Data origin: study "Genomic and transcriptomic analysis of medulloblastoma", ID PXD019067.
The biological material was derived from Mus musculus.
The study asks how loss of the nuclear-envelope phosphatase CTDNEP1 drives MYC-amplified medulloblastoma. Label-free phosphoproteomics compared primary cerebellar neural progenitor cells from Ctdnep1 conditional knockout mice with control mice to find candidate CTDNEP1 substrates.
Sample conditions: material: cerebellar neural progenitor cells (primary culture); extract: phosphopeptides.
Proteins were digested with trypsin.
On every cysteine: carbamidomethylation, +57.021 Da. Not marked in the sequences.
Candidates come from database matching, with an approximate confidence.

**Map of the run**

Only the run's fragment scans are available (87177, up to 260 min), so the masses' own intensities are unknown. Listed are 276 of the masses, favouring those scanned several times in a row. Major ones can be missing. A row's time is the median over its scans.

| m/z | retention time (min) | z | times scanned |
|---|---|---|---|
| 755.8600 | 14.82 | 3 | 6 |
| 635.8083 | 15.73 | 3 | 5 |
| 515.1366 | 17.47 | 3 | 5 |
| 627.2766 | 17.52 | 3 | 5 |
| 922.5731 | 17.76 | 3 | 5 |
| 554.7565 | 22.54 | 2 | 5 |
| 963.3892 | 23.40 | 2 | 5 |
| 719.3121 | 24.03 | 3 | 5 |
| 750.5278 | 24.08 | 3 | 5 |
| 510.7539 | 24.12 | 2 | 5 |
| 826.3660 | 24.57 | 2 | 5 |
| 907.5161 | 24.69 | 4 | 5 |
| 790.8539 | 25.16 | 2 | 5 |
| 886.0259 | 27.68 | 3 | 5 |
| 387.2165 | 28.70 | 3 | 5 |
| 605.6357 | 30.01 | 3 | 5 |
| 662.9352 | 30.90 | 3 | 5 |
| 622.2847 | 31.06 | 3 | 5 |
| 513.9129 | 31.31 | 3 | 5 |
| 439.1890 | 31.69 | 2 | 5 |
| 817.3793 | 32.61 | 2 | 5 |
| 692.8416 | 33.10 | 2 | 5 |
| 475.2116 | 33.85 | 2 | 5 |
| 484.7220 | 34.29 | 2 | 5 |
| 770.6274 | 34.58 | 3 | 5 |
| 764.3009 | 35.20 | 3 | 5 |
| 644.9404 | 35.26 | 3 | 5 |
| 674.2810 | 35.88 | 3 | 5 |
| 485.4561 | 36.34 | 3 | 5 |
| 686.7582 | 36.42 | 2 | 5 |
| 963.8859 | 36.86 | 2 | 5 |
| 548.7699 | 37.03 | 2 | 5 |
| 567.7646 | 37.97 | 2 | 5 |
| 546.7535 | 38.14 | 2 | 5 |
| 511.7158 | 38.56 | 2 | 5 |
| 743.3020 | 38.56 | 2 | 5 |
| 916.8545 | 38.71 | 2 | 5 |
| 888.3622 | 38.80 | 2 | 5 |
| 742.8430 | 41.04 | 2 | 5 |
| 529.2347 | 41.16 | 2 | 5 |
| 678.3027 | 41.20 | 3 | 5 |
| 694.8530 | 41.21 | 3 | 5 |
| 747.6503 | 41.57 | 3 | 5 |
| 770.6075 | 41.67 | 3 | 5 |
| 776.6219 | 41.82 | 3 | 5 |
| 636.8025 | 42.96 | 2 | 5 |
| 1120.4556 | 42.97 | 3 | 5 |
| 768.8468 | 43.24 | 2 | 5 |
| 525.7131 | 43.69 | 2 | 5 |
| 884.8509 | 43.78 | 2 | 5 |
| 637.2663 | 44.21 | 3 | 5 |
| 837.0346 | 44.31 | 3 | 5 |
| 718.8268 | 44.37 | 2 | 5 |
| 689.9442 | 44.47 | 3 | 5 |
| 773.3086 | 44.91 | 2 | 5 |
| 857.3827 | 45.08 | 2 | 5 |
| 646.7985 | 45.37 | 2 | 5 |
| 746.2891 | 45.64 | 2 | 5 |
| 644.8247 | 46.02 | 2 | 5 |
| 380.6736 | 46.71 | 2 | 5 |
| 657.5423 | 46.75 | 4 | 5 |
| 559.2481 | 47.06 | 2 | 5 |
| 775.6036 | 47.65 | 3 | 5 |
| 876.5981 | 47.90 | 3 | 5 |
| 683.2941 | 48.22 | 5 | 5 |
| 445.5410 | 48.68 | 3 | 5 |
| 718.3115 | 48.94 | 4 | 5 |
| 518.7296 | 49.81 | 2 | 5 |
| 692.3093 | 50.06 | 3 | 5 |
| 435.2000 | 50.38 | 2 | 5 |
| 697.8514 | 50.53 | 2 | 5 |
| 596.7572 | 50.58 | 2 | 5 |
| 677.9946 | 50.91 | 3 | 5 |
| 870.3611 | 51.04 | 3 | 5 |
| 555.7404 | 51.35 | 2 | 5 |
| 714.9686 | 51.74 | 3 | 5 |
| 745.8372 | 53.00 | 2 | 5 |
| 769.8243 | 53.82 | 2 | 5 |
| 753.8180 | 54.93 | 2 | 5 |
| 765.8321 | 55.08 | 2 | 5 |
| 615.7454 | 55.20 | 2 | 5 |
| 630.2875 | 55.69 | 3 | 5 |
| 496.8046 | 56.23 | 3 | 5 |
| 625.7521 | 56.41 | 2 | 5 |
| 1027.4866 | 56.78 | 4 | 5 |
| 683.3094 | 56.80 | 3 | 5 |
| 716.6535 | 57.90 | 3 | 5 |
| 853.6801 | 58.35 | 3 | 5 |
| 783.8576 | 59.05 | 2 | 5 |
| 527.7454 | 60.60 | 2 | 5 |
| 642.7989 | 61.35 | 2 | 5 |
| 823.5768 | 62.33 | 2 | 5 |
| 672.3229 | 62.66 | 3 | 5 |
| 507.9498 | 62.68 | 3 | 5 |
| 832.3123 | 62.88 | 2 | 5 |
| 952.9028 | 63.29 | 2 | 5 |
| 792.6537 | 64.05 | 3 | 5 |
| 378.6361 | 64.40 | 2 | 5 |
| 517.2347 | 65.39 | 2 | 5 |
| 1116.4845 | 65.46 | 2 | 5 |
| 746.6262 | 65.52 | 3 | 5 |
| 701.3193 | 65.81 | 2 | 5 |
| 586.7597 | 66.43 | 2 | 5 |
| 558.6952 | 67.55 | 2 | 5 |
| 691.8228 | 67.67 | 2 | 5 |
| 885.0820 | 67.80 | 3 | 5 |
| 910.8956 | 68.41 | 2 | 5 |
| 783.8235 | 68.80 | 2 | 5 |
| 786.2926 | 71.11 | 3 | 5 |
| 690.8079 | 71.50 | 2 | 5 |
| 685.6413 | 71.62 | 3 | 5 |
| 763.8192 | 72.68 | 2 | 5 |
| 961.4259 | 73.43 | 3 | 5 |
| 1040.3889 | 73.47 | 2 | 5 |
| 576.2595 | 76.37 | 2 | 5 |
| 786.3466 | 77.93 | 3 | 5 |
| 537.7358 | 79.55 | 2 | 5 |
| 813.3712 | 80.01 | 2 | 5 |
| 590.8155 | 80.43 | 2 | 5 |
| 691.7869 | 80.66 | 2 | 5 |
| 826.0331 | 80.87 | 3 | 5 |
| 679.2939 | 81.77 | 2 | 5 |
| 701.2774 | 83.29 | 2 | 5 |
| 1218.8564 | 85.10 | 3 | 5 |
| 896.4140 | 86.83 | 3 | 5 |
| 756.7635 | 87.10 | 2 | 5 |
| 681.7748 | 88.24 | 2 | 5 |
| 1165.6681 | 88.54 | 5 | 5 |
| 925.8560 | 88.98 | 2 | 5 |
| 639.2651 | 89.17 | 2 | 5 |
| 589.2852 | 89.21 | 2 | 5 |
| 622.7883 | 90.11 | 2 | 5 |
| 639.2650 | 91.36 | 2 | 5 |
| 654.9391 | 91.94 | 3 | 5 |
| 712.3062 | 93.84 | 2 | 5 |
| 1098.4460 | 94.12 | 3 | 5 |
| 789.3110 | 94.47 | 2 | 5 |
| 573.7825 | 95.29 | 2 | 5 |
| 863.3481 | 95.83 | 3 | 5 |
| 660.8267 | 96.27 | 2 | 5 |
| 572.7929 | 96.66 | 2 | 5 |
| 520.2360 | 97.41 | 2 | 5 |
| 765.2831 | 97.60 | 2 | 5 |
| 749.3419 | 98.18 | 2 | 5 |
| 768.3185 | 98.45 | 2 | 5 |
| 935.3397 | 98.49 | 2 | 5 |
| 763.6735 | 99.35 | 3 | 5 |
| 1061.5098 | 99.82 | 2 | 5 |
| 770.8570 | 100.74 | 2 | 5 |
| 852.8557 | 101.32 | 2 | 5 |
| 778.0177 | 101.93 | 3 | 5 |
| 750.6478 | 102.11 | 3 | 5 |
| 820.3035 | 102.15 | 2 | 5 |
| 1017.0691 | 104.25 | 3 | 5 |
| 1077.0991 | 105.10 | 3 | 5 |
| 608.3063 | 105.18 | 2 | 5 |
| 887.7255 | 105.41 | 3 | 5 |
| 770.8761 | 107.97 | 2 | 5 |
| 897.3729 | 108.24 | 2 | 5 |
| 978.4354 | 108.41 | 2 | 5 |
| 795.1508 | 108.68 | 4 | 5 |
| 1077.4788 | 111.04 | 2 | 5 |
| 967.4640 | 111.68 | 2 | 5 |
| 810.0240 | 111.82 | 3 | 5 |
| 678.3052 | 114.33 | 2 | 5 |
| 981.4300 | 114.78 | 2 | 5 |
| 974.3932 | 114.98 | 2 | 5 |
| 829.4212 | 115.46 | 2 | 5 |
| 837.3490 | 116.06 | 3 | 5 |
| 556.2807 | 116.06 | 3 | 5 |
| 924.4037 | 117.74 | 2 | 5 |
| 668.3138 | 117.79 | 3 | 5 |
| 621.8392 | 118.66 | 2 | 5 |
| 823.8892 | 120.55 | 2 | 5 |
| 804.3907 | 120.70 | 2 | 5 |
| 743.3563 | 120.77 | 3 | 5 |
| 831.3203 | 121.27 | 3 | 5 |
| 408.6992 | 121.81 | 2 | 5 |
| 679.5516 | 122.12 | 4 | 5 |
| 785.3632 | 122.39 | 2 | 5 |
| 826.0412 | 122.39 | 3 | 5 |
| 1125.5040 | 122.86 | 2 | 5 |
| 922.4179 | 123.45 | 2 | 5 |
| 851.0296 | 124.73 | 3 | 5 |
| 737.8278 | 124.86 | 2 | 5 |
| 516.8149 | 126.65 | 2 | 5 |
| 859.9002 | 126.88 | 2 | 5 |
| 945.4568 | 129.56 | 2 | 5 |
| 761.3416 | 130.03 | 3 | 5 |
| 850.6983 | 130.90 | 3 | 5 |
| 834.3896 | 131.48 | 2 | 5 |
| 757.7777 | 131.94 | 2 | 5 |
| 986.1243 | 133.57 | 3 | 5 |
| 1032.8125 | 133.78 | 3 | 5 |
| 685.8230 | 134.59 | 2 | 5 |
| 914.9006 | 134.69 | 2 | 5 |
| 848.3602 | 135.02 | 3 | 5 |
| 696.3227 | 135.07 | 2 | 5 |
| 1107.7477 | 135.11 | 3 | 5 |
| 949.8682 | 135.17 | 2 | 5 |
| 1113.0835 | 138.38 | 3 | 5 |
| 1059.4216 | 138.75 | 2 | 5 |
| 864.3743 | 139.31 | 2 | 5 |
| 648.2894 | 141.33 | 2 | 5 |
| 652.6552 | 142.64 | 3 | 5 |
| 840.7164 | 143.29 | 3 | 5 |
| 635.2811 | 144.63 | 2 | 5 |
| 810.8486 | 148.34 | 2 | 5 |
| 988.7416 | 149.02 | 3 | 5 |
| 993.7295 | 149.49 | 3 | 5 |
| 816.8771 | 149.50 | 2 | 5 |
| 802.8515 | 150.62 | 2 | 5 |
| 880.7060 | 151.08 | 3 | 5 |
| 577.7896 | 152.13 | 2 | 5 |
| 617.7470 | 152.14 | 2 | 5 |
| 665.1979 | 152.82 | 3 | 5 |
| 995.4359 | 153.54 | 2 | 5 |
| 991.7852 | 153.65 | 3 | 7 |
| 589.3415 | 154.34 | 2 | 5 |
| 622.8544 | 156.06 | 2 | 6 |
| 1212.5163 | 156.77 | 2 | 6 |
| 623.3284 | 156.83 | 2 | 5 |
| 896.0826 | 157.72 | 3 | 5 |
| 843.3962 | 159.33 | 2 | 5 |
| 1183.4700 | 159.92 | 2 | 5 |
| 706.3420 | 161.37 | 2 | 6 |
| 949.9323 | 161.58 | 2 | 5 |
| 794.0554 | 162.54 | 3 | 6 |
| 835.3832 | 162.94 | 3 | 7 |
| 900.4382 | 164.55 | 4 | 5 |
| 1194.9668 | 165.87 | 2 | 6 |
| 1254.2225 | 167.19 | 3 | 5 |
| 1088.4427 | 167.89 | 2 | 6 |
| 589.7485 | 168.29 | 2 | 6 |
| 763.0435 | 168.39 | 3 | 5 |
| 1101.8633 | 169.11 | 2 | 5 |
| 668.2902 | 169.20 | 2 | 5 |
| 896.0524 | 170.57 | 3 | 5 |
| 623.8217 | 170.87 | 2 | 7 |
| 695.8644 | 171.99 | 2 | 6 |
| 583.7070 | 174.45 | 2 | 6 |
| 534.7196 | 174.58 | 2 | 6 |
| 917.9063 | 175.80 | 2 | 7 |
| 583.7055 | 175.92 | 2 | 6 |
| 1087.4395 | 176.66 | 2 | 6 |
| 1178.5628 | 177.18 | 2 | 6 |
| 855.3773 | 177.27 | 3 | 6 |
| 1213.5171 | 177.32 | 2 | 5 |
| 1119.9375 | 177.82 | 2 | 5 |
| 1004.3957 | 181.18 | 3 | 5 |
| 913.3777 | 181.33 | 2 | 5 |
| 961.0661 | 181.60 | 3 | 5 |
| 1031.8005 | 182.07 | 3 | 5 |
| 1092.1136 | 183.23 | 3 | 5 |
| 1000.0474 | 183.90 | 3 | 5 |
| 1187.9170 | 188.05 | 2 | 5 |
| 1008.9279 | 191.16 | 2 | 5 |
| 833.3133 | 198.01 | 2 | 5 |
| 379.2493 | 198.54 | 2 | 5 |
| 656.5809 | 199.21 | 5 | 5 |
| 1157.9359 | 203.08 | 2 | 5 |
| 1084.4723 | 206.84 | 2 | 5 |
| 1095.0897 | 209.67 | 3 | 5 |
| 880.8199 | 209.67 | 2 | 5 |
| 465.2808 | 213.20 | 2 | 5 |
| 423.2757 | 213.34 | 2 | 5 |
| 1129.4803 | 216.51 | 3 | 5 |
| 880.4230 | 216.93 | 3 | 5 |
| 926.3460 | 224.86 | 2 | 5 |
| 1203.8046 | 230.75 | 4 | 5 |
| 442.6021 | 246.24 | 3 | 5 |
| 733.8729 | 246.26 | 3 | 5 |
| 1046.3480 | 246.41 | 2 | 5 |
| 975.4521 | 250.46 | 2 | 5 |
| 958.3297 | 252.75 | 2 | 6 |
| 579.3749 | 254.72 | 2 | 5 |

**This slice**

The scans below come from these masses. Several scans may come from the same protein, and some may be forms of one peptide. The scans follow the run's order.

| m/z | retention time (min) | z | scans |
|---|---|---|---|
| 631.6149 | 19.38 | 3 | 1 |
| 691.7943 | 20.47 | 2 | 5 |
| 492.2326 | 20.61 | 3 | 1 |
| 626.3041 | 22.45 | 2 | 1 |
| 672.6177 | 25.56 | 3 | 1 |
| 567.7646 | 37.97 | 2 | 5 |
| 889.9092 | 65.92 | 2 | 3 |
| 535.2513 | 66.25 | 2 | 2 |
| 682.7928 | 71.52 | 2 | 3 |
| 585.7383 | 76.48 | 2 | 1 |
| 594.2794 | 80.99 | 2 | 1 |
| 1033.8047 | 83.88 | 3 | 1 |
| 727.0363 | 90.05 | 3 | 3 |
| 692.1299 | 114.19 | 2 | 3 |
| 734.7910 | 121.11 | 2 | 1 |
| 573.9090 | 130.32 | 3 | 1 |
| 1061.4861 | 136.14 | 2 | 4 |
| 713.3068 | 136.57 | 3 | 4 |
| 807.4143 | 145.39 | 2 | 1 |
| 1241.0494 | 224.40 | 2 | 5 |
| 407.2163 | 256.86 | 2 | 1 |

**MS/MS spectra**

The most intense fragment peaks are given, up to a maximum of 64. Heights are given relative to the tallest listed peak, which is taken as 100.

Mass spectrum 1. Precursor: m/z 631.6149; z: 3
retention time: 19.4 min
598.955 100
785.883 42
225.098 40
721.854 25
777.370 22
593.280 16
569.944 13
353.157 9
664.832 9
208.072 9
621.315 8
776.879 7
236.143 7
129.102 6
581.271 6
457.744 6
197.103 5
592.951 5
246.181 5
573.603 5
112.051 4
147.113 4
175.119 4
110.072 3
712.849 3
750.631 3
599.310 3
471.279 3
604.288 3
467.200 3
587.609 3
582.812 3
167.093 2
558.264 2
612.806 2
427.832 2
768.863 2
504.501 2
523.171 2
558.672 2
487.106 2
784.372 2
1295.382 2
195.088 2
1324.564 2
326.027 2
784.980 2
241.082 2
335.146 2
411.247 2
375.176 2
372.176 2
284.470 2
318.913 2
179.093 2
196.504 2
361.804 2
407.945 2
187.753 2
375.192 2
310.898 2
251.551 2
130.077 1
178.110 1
Matched peaks: y(1) +R (175.119); b(2) +SH (225.098); b(3) +Q (353.157); b(4) +N (467.200); y(4)-H3PO4 (471.279); y(4)-H3PO4 2+ (236.143); y(8)-H3PO4 2+ (457.744); y(11)-H3PO4 2+ (621.315); y(12)-H3PO4 2+ (664.832); y(13)-H3PO4 2+ (721.854); y(14)-H3PO4 2+ (785.883); b(3)-H2O (335.146); a(2) (197.103); precursor-H3PO4 3+ (598.955); imm H (110.072)
Candidate sequences:
1. SHQNSPTELNTDRAS(ph)R | 90%

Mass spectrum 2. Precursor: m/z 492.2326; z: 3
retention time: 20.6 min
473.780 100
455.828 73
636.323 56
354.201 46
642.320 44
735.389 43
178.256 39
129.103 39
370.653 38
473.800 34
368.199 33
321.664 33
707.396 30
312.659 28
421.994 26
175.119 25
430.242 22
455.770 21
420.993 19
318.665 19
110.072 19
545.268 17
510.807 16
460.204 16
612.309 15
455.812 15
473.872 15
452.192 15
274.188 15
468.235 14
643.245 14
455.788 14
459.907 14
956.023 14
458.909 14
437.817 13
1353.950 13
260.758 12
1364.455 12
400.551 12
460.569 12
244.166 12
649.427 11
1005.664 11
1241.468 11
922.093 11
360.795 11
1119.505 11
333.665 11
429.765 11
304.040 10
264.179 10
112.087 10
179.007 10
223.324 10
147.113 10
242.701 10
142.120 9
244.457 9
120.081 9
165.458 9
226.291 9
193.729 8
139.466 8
Matched peaks: y(1) +R (175.119); y(2) +V (274.188); y(5) +DSS(ph) (643.245); y(6) 2+ +P (370.653); b(6) (636.323); b(6) 2+ (318.665); b(7) +V (735.389); b(7) 2+ (368.199); y(4)-H3PO4 (430.242); y(5)-H3PO4 (545.268); y(6)-H3PO4 (642.320); y(6)-H3PO4 2+ (321.664); a(7) (707.396); imm H (110.072); imm R-NH3 (112.087)
Candidate sequences:
1. HRPSTGVPDSS(ph)VR | 80%
2. HRPSTGVPDS(ph)SVR | 15%

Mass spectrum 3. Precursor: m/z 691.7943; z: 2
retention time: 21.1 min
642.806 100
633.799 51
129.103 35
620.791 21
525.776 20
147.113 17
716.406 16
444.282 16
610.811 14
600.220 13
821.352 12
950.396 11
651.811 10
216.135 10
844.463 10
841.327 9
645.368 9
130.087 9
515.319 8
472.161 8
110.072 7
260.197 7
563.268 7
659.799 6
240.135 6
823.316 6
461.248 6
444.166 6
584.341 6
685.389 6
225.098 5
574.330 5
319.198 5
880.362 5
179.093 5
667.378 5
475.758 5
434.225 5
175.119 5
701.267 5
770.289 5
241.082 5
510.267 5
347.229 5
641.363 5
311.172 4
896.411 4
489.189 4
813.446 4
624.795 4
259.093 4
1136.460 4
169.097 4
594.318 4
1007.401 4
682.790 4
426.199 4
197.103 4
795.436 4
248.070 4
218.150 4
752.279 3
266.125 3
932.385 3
Matched peaks: y(1) +K (147.113); y(2) +L (260.197); y(3) +S (347.229); y(4) +P (444.282); y(5) +A (515.319); b(2) +SC (248.070); b(4) +SH (472.161); b(5) +Q (600.220); b(6) +T (701.267); y(1)-H2O (129.103); y(1)-NH3 (130.087); y(6)-H3PO4 (584.341); y(7)-H3PO4 (685.389); y(8)-H3PO4 (813.446); y(9)-H3PO4 2+ (475.758); b(7)-H3PO4 (770.289); b(8)-H3PO4 (841.327); a(4) (444.166); precursor-H3PO4 2+ (642.806); precursor-H2O 2+ (682.790); imm H (110.072)
Candidate sequences:
1. SCSHQTS(ph)APSLK | 98%

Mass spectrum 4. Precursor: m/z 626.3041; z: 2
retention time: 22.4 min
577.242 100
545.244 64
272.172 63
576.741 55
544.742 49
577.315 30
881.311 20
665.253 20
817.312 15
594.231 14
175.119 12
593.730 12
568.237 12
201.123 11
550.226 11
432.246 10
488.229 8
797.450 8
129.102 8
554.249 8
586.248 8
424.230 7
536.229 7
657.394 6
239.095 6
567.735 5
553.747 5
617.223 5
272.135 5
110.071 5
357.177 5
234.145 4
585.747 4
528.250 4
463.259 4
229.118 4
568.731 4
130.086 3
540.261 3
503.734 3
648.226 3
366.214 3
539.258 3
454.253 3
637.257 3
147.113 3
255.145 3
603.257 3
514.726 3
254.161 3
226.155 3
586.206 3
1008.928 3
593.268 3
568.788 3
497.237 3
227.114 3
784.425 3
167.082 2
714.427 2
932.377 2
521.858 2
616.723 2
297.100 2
Matched peaks: y(1) +K (147.113); y(2) +S (234.145); y(4) +PT (432.246); y(6) +PK (657.394); y(10) 2+ (568.788); b(2) +DL (229.118); b(3) +Q (357.177); y(1)-H2O (129.102); y(1)-NH3 (130.086); y(8)-H3PO4 (797.450); y(9)-H3PO4 2+ (463.259); y(9)-NH3 2+ (503.734); b(5)-H3PO4 (497.237); b(10)-NH3 2+ (544.742); a(2) (201.123); precursor-H3PO4 2+ (577.315); b(10)-NH3 2+ isotope (545.244)
Candidate sequences:
1. DLQAS(ph)PKPTSK | 99%

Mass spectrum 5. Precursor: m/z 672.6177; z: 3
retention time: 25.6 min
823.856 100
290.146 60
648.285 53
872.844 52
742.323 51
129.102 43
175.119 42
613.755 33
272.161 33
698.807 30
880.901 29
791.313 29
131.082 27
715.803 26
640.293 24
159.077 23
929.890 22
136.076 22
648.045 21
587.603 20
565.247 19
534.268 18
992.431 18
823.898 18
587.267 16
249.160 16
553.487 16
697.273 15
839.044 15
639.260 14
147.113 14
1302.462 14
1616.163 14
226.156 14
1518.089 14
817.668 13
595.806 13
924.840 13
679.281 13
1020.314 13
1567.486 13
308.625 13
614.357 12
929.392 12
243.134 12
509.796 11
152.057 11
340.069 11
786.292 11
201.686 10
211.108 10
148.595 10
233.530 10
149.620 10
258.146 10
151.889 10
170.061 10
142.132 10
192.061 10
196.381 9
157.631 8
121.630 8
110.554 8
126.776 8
Matched peaks: y(1) +R (175.119); y(2) +D (290.146); y(8) (992.431); y(9) 2+ +H (565.247); y(11) 2+ +PS(ph) (697.273); y(13) 2+ +ST (791.313); y(14) 2+ +Y (872.844); y(15) 2+ +I (929.392); b(2) +SA (159.077); b(3) +I (272.161); y(11)-H3PO4 2+ (648.285); y(12)-H3PO4 2+ (698.807); y(13)-H3PO4 2+ (742.323); y(14)-H3PO4 2+ (823.856); a(2) (131.082); imm Y (136.076); y(15) 2+ isotope (929.890)
Candidate sequences:
1. SAIYSTPS(ph)HKDQSEDDR | 99%

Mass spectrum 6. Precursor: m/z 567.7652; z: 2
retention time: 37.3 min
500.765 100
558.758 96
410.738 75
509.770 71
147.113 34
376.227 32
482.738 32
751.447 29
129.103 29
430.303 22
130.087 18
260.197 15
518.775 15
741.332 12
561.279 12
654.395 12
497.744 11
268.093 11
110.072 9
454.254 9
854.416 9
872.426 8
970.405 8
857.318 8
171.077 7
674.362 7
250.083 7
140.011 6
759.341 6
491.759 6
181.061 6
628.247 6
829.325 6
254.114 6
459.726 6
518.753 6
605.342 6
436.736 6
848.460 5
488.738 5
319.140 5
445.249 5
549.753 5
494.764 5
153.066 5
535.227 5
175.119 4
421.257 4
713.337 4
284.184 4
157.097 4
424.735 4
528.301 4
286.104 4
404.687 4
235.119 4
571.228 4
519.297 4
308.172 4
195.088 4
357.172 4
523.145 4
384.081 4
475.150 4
Matched peaks: y(1) +K (147.113); y(2) +L (260.197); y(4) +GL (430.303); y(5) 2+ +H (284.184); y(6) +S (654.395); y(7) +P (751.447); y(7) 2+ (376.227); y(8) 2+ +S(ph) (459.726); b(3) +ESS(ph) (384.081); y(1)-H2O (129.103); y(1)-NH3 (130.087); y(8)-H3PO4 2+ (410.738); y(9)-H3PO4 2+ (454.254); b(3)-H3PO4 (286.104); b(8)-H2O (857.318); b(9)-H2O (970.405); precursor-H3PO4 2+ (518.775); precursor-H2O 2+ (558.758); internal HG (195.088); internal HGL (308.172); internal HGLL (421.257); internal PSHGLL (605.342); imm H (110.072)
Candidate sequences:
1. ESS(ph)PSHGLLK | 98%

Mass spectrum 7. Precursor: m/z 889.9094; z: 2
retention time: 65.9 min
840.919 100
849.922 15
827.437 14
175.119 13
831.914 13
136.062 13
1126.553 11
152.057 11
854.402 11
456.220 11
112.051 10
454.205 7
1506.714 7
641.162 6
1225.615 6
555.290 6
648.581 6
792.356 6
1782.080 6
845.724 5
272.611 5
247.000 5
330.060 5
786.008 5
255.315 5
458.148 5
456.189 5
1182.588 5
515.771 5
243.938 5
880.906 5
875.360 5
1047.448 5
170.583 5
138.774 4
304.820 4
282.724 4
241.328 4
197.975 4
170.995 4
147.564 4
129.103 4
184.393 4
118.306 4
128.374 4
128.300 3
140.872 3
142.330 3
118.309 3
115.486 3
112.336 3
Matched peaks: y(1) +R (175.119); y(7) (827.437); y(10) +PSD (1126.553); y(11) +V (1225.615); b(4)-H3PO4 (456.220); b(5)-H3PO4 (555.290); b(8)-H3PO4 (854.402); b(9)-H2O (1047.448); b(14)-H3PO4 (1506.714); precursor-H3PO4 2+ (840.919); precursor-H2O 2+ (880.906)
Candidate sequences:
1. RTES(ph)VPSDINNPVDR | 75%
2. RT(ph)ESVPSDINNPVDR | 15%

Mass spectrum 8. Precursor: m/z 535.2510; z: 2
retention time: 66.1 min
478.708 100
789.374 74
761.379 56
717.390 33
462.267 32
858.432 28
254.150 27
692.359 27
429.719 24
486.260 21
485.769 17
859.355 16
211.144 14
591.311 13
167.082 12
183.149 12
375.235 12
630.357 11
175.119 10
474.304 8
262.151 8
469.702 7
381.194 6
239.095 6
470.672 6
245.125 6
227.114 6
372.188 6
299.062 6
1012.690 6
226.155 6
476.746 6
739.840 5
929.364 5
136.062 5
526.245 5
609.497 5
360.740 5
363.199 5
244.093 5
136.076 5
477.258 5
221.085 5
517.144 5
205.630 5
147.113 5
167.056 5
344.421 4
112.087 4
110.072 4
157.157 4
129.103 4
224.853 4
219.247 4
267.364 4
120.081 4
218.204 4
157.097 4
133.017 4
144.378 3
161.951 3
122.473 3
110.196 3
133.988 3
Matched peaks: y(1) +R (175.119); y(2) +S (262.151); y(3) +L (375.235); y(4) +S (462.267); y(5) +E (591.311); y(6) +T (692.359); y(7) +S(ph) (859.355); y(8) 2+ +P (478.708); b(2) +LP (211.144); y(2)-NH3 (245.125); y(7)-H3PO4 (761.379); y(7)-H3PO4 2+ (381.194); y(8)-H3PO4 (858.432); y(8)-H3PO4 2+ (429.719); y(8)-H2O 2+ (469.702); a(2) (183.149); precursor-H3PO4 2+ (486.260); precursor-H2O 2+ (526.245); imm R-NH3 (112.087)
Candidate sequences:
1. LPS(ph)TESLSR | 99%

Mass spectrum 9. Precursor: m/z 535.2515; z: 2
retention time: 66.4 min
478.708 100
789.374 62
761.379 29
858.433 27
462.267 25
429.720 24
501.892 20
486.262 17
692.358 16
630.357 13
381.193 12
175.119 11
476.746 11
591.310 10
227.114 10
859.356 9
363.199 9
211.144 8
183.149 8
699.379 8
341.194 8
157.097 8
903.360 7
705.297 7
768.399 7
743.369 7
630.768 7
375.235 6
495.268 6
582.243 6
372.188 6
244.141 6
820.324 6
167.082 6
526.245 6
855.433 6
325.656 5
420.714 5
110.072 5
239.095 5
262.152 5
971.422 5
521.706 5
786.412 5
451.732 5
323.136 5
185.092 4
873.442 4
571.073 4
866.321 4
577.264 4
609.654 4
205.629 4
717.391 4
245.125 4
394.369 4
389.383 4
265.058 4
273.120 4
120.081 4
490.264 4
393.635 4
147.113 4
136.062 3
The same precursor as scan 8 and at about the same time. Shared peaks include scan 8's y(1), y(2), y(3), y(4), y(5), y(6), y(7) and y(8) 2+.
Matched peaks: y(1) +R (175.119); y(2) +S (262.152); y(3) +L (375.235); y(4) +S (462.267); y(5) +E (591.310); y(6) +T (692.358); y(7) +S(ph) (859.356); y(8) 2+ +P (478.708); b(2) +LP (211.144); y(2)-H2O (244.141); y(2)-NH3 (245.125); y(7)-H3PO4 (761.379); y(7)-H3PO4 2+ (381.193); y(8)-H3PO4 (858.433); y(8)-H3PO4 2+ (429.720); a(2) (183.149); precursor-H3PO4 2+ (486.262); precursor-H2O 2+ (526.245); internal PS(ph) (265.058)
Candidate sequences:
1. LPS(ph)TESLSR | 99%

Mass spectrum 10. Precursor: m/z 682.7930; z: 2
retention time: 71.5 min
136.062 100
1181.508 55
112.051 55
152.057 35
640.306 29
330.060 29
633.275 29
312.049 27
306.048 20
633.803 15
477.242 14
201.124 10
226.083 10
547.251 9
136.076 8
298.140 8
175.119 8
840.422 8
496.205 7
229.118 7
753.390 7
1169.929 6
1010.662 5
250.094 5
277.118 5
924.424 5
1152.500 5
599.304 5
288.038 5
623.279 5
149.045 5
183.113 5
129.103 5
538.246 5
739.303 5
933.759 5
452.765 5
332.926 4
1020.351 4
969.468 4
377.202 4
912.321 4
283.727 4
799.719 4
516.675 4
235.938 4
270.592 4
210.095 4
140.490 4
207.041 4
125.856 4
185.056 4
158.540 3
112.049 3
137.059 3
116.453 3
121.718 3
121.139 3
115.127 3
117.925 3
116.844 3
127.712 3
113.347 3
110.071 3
Matched peaks: y(1) +R (175.119); y(4) +SSQ (477.242); y(5) +Y (640.306); y(6) +I (753.390); y(6) 2+ (377.202); y(7) +S (840.422); y(8) +E (969.468); y(5)-NH3 (623.279); b(2)-H3PO4 (183.113); b(3)-H3PO4 (298.140); precursor-H3PO4 2+ (633.803); imm Y (136.076)
Candidate sequences:
1. LS(ph)DESIYSSQR | 99%

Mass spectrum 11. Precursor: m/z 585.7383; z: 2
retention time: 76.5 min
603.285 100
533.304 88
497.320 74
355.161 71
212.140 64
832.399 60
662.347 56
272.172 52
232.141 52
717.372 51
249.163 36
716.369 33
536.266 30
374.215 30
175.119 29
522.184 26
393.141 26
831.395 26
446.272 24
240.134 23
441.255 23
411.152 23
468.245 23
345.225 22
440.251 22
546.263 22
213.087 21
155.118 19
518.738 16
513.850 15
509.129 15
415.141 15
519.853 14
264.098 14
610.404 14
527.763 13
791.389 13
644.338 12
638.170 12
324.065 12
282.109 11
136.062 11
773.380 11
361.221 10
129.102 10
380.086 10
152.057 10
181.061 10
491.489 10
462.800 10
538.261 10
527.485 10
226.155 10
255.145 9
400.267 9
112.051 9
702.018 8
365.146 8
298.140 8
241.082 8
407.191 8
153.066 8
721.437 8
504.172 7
Matched peaks: y(1) +R (175.119); y(2) +G (232.141); y(3) +I (345.225); y(4) +T (446.272); y(5) +S (533.304); y(6) +E (662.347); y(7) +E (791.389); b(3) +(pyro)-QS(ph)T (380.086); b(4) +E (509.129); b(5) +E (638.170); y(6)-H2O (644.338); y(7)-H2O (773.380); b(2)-H3PO4 (181.061); b(3)-H3PO4 (282.109); b(4)-H3PO4 (411.152)
Candidate sequences:
1. (pyro)-QS(ph)TEESTIGR | 65%
2. (pyro)-QST(ph)EESTIGR | 35%

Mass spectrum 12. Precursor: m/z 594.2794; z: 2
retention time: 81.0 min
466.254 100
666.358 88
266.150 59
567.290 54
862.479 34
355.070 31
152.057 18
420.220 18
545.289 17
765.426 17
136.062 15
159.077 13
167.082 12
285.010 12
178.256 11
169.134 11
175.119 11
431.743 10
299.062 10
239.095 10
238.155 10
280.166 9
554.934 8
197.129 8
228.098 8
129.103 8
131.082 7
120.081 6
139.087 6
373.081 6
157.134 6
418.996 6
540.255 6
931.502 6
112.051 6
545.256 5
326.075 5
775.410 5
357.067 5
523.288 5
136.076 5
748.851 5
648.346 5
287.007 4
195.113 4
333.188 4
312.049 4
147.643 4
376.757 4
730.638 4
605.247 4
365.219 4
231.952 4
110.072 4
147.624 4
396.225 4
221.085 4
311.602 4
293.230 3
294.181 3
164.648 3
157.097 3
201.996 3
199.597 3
Matched peaks: y(1) +R (175.119); y(3) +SA (333.188); y(4) +S (420.220); y(5) +F (567.290); y(6) +V (666.358); y(7) +V (765.426); y(8) +P (862.479); y(8) 2+ (431.743); b(2) +SA (159.077); b(3) +S(ph) (326.075); y(6)-H2O (648.346); y(9)-H3PO4 (931.502); y(9)-H3PO4 2+ (466.254); b(3)-H3PO4 (228.098); b(6)-H3PO4 (523.288); a(2) (131.082); precursor-H3PO4 2+ (545.289); internal PV-CO (169.134); internal PV (197.129); imm F (120.081)
Candidate sequences:
1. SAS(ph)PVVFSSAR | 99%

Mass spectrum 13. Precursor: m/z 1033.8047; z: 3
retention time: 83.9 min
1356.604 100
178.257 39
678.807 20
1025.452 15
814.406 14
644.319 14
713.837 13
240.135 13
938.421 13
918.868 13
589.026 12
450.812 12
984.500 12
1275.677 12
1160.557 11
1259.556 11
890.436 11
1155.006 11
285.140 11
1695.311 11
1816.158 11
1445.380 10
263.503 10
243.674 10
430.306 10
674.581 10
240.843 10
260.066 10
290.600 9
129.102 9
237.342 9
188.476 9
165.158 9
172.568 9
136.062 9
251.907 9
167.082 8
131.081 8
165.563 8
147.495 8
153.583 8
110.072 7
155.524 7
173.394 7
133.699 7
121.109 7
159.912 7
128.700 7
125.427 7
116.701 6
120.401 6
Matched peaks: y(10) (938.421); y(11) +S (1025.452); y(13) +SF (1259.556); y(14) +P (1356.604); y(14) 2+ (678.807); b(8)-H3PO4 (890.436); imm H (110.072)
Candidate sequences:
1. S(ph)SPKEELHPTASSQLAPSFSSSSSSSSGPR | 30%
2. SS(ph)PKEELHPTASSQLAPSFSSSSSSSSGPR | 25%

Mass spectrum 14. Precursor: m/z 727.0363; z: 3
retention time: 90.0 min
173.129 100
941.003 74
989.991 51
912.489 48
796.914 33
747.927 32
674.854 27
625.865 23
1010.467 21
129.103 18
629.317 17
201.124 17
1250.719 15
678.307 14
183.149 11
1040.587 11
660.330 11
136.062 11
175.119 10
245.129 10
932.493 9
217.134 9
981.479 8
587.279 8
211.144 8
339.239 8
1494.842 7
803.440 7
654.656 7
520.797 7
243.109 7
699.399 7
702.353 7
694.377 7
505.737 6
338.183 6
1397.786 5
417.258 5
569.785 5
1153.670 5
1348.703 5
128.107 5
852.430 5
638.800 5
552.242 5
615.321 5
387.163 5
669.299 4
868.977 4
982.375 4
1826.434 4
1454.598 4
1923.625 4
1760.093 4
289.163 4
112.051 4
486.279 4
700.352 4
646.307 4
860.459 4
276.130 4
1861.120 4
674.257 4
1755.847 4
Matched peaks: y(1) +R (175.119); y(2) +N (289.163); y(3) +K (417.258); y(8) (1010.467); y(8) 2+ (505.737); y(9) 2+ +K (569.785); y(11) +PI (1348.703); y(11) 2+ (674.854); y(13) 2+ +PF (796.914); y(17) 2+ (989.991); y(17) 3+ (660.330); b(2) +SI (201.124); b(6) (587.279); y(4)-H3PO4 (486.279); y(5)-H3PO4 (615.321); y(6)-H3PO4 (702.353); y(8)-H3PO4 (912.489); y(9)-H3PO4 (1040.587); y(9)-H3PO4 2+ (520.797); y(10)-H3PO4 (1153.670); y(11)-H3PO4 (1250.719); y(11)-H3PO4 2+ (625.865); y(12)-H3PO4 (1397.786); y(12)-H3PO4 2+ (699.399); y(13)-H3PO4 (1494.842); y(13)-H3PO4 2+ (747.927); y(14)-NH3 2+ (852.430); y(15)-H3PO4 2+ (868.977); y(17)-H3PO4 2+ (941.003); y(17)-NH3 2+ (981.479); a(2) (173.129); precursor-H3PO4 3+ (694.377); internal PI-CO (183.149); internal PI (211.144); internal PF-CO (217.134); internal NQ (243.109); internal PF (245.129); internal PIK (339.239); internal GSNQ (387.163)
Candidate sequences:
1. SIGSNQPFPIKPLSES(ph)KNR | 95%

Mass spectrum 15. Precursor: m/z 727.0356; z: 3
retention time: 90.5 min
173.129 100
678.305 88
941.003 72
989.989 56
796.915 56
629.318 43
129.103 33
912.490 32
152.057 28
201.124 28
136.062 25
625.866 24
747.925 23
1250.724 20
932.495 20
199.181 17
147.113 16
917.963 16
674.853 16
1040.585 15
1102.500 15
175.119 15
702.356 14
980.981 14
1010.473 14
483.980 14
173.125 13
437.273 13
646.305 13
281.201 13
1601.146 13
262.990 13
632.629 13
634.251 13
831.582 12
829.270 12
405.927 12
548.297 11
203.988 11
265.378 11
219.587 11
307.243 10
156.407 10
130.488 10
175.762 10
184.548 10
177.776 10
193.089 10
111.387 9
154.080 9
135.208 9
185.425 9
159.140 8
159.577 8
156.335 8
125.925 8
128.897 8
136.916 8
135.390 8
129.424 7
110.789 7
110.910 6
Same precursor as scan 14 and at about the same time. Recurring here: that scan's b(2), y(1), y(8), y(11) 2+, y(13) 2+ and y(17) 2+.
Matched peaks: y(1) +R (175.119); y(8) (1010.473); y(11) 2+ +PIK (674.853); y(13) 2+ +PF (796.915); y(15) 2+ +NQ (917.963); y(17) 2+ +GS (989.989); b(2) +SI (201.124); y(6)-H3PO4 (702.356); y(8)-H3PO4 (912.490); y(9)-H3PO4 (1040.585); y(11)-H3PO4 (1250.724); y(11)-H3PO4 2+ (625.866); y(13)-H3PO4 2+ (747.925); y(17)-H3PO4 2+ (941.003); y(17)-H2O 2+ (980.981); a(2) (173.129)
Candidate sequences:
1. SIGSNQPFPIKPLSES(ph)KNR | 60%
2. SIGSNQPFPIKPLS(ph)ESKNR | 25%

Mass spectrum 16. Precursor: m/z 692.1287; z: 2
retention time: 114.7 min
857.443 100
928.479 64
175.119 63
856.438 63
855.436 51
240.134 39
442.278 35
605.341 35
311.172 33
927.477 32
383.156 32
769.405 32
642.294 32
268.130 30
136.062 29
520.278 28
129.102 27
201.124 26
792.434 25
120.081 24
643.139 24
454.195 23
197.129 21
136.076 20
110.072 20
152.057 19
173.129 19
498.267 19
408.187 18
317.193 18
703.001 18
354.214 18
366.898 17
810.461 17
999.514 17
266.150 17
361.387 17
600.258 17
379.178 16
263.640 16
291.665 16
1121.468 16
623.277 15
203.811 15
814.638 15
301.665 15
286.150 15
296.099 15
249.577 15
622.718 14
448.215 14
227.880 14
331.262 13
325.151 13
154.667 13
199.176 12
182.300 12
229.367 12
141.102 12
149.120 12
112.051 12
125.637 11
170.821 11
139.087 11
Matched peaks: nothing assigned
Candidate sequences: none found

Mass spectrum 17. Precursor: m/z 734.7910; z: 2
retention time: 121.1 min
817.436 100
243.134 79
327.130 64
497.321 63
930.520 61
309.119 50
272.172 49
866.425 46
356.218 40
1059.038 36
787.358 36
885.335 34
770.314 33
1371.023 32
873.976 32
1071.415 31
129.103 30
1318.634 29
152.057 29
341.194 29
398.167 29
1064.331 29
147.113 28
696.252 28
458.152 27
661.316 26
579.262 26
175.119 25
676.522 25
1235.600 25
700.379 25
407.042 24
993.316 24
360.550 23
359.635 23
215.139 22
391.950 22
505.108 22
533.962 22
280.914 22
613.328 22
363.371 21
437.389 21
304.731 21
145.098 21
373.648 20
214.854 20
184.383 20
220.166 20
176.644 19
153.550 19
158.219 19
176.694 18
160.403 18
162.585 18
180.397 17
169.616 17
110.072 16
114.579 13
Matched peaks: y(1) +R (175.119); y(2) +P (272.172); y(6) (770.314); y(7) +D (885.335); y(8) +W (1071.415); b(3) +(pyro)-QNT (327.130); b(4) +A (398.167); y(3)-H3PO4 (341.194); y(7)-H3PO4 (787.358); b(3)-H2O (309.119)
Candidate sequences:
1. (pyro)-QNTAWDTETS(ph)PR | 95%

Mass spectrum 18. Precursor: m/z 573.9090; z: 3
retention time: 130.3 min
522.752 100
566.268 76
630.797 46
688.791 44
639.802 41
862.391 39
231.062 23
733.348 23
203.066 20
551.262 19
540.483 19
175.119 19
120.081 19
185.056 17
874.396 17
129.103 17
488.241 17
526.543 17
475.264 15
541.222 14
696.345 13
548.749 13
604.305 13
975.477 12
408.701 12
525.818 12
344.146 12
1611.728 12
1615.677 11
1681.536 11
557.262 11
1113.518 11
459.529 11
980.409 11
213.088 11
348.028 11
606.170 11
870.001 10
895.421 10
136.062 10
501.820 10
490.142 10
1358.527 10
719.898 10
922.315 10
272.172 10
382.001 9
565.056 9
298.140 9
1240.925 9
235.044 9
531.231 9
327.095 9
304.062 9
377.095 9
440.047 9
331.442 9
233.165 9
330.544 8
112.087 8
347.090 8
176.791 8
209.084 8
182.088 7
Matched peaks: y(1) +R (175.119); y(4) +GKD (475.264); y(5) +E (604.305); y(6) +E (733.348); y(7) +E (862.391); y(8) +L (975.477); y(8) 2+ (488.241); y(11) 2+ +FSS(ph) (688.791); y(11) 3+ (459.529); b(2) +DD (231.062); b(3) +I (344.146); y(9)-H3PO4 2+ (522.752); y(10)-H3PO4 2+ (566.268); y(11)-H3PO4 2+ (639.802); y(12)-H3PO4 2+ (696.345); a(2) (203.066); imm R-NH3 (112.087); imm F (120.081)
Candidate sequences:
1. DDIFSS(ph)LEEEGKDR | 90%
2. DDIFS(ph)SLEEEGKDR | 10%

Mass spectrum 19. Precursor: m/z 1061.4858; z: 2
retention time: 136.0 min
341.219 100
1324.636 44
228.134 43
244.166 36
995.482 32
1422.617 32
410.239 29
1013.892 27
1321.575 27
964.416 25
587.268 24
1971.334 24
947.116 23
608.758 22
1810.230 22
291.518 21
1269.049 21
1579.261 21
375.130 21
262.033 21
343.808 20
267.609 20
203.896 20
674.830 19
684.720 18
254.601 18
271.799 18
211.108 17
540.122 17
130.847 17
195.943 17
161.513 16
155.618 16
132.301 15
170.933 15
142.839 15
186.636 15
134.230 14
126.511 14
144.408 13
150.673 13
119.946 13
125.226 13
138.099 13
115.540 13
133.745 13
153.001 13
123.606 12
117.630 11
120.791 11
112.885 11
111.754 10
Matched peaks: y(2) +PK (244.166); y(3) +P (341.219); y(8) (964.416); y(11) +DLE (1321.575); y(12) +T (1422.617); b(2) +LN (228.134); b(5) +ETE (587.268); y(4)-H3PO4 (410.239); y(9)-H3PO4 (995.482); y(12)-H3PO4 (1324.636); b(2)-NH3 (211.108)
Candidate sequences:
1. LNETELTDLEAQQES(ph)PPK | 99%

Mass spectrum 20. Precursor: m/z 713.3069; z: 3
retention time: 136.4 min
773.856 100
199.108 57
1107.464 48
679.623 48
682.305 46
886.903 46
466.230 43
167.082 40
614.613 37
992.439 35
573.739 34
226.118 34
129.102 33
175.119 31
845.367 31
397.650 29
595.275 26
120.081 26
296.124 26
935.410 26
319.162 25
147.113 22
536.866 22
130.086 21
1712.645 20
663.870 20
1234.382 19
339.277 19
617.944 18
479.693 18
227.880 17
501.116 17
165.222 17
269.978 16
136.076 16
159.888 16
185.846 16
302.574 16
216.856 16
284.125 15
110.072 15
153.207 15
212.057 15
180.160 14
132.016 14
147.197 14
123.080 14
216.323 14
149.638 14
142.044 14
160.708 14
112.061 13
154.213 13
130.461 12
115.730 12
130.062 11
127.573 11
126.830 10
Matched peaks: y(1) +K (147.113); y(3) +GD (319.162); y(4) +F (466.230); y(5) +E (595.275); y(6) +S (682.305); y(7) +Y (845.367); y(8) +F (992.439); y(9) +D (1107.464); y(13) 2+ (773.856); y(15) 2+ +PE (886.903); y(17) 3+ +PS(ph) (679.623); b(2) +TP (199.108); b(10) 2+ (573.739); y(1)-H2O (129.102); y(1)-NH3 (130.086); imm F (120.081); imm Y (136.076)
Candidate sequences:
1. TPS(ph)PEPVDKDFYSEFGDK | 95%

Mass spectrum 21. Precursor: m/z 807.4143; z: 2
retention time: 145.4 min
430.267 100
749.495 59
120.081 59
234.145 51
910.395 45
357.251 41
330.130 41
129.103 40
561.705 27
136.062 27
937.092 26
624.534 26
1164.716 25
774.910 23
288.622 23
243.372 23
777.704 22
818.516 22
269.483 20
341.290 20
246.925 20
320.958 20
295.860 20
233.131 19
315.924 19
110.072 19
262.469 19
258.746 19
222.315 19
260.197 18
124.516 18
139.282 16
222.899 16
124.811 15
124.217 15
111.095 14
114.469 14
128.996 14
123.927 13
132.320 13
Matched peaks: y(2) +LK (260.197); y(3) +P (357.251); y(7) (749.495); b(3) +EAE (330.130); y(1)-H2O (129.103); y(8)-H3PO4 (818.516)
Candidate sequences:
1. EAEVAPTS(ph)PPVVPLK | 90%

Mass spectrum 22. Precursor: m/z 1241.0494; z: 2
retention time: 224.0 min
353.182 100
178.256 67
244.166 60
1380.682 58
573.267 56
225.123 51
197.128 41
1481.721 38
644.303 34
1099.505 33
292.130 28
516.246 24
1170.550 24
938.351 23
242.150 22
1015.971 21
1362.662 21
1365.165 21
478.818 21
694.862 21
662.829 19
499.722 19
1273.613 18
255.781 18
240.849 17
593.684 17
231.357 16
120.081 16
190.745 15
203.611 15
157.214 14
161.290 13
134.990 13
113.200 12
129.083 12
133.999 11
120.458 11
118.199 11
Matched peaks: y(2) +PK (244.166); y(11) (1099.505); y(12) +A (1170.550); y(14) +PL (1380.682); y(15) +T (1481.721); y(20) 2+ (1015.971); y(14)-H2O (1362.662); b(2)-H3PO4 (225.123); b(3)-H3PO4 (353.182); b(4)-H3PO4 (516.246); b(5)-H3PO4 (573.267); b(6)-H3PO4 (644.303); internal LQ (242.150); internal QY (292.130); imm F (120.081)
Candidate sequences:
1. (ac)-S(ph)LQYGAEETPLAGSYGAADSFPK | 90%

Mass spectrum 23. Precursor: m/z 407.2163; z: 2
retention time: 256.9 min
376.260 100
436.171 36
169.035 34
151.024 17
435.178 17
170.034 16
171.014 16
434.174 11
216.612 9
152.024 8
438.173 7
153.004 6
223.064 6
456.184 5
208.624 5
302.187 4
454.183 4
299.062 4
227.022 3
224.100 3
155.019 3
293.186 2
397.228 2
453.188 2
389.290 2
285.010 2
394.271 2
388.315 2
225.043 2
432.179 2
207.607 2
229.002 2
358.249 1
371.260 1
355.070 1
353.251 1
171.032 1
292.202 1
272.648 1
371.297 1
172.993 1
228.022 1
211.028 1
Matched peaks: y(4) (456.184); b(3) +KKT (358.249); y(4)-H2O (438.173)
Candidate sequences:
1. KKTAT(ph)GK | 60%

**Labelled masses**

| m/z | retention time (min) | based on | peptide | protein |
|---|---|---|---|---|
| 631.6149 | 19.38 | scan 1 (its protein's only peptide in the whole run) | SHQNSPTELNTDRAS(ph)R | Rbl2 (rests on one peptide) |
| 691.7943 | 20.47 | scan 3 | SCSHQTS(ph)APSLK | Rragc |
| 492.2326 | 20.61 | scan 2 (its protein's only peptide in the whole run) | HRPSTGVPDSS(ph)VR (site uncertain) | Plcb3 (rests on one peptide) |
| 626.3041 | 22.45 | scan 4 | DLQAS(ph)PKPTSK | Sipa1l1 |
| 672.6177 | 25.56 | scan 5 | SAIYSTPS(ph)HKDQSEDDR | Slc39a10 |
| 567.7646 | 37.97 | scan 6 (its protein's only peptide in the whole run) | ESS(ph)PSHGLLK | Vcpip1 (rests on one peptide) |
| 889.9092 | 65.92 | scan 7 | RTES(ph)VPSDINNPVDR (site uncertain) | Ksr1 |
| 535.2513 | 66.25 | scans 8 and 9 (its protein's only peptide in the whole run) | LPS(ph)TESLSR | Efs (rests on one peptide) |
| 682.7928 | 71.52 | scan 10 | LS(ph)DESIYSSQR | Sipa1l1 |
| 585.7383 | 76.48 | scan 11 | (pyro)-QS(ph)TEESTIGR (site uncertain) | Slc39a10 |
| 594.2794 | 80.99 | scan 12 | SAS(ph)PVVFSSAR | Sipa1l1 |
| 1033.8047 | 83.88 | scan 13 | S(ph)SPKEELHPTASSQLAPSFSSSSSSSSGPR (only a guess) | Sipa1l1, if the peptide is right |
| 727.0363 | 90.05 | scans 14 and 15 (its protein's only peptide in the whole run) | SIGSNQPFPIKPLSES(ph)KNR | Zdhhc20 (rests on one peptide) |
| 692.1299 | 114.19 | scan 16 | unlabelled | - |
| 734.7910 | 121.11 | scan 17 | (pyro)-QNTAWDTETS(ph)PR | Tnrc6a |
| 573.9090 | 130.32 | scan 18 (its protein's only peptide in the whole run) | DDIFSS(ph)LEEEGKDR (site uncertain) | Emd (rests on one peptide) |
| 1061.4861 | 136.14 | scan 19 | LNETELTDLEAQQES(ph)PPK | Slc39a10 |
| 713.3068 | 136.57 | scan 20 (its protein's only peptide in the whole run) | TPS(ph)PEPVDKDFYSEFGDK | Nisch (rests on one peptide) |
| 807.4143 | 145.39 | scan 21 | EAEVAPTS(ph)PPVVPLK | Kansl1 |
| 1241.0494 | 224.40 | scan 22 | (ac)-S(ph)LQYGAEETPLAGSYGAADSFPK | Rragc |
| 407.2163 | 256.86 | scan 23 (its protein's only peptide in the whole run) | KKTAT(ph)GK (uncertain) | Predicted gene 8777 (A0ABA7IXB5), if the peptide is right (rests on one peptide) |

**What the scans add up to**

- Scans 3 and 22: 2 peptides of Ras-related GTP-binding protein C (Rragc, Q99K70). These scans cover residues 2-24 and 375-386 of its 398 residues.
- Scans 4, 10 and 12: 3 peptides of Signal-induced proliferation-associated 1-like protein 1 (Sipa1l1, Q8C0T5). These scans cover residues 1410-1420, 1503-1513 and 1563-1573 of its 1782 residues. Scan 13 may belong here too.
- Scans 5, 11 and 19: 3 peptides of Zinc transporter ZIP10 (Slc39a10, Q6P5F6). These scans cover residues 319-335, 536-545 and 579-596 of its 833 residues.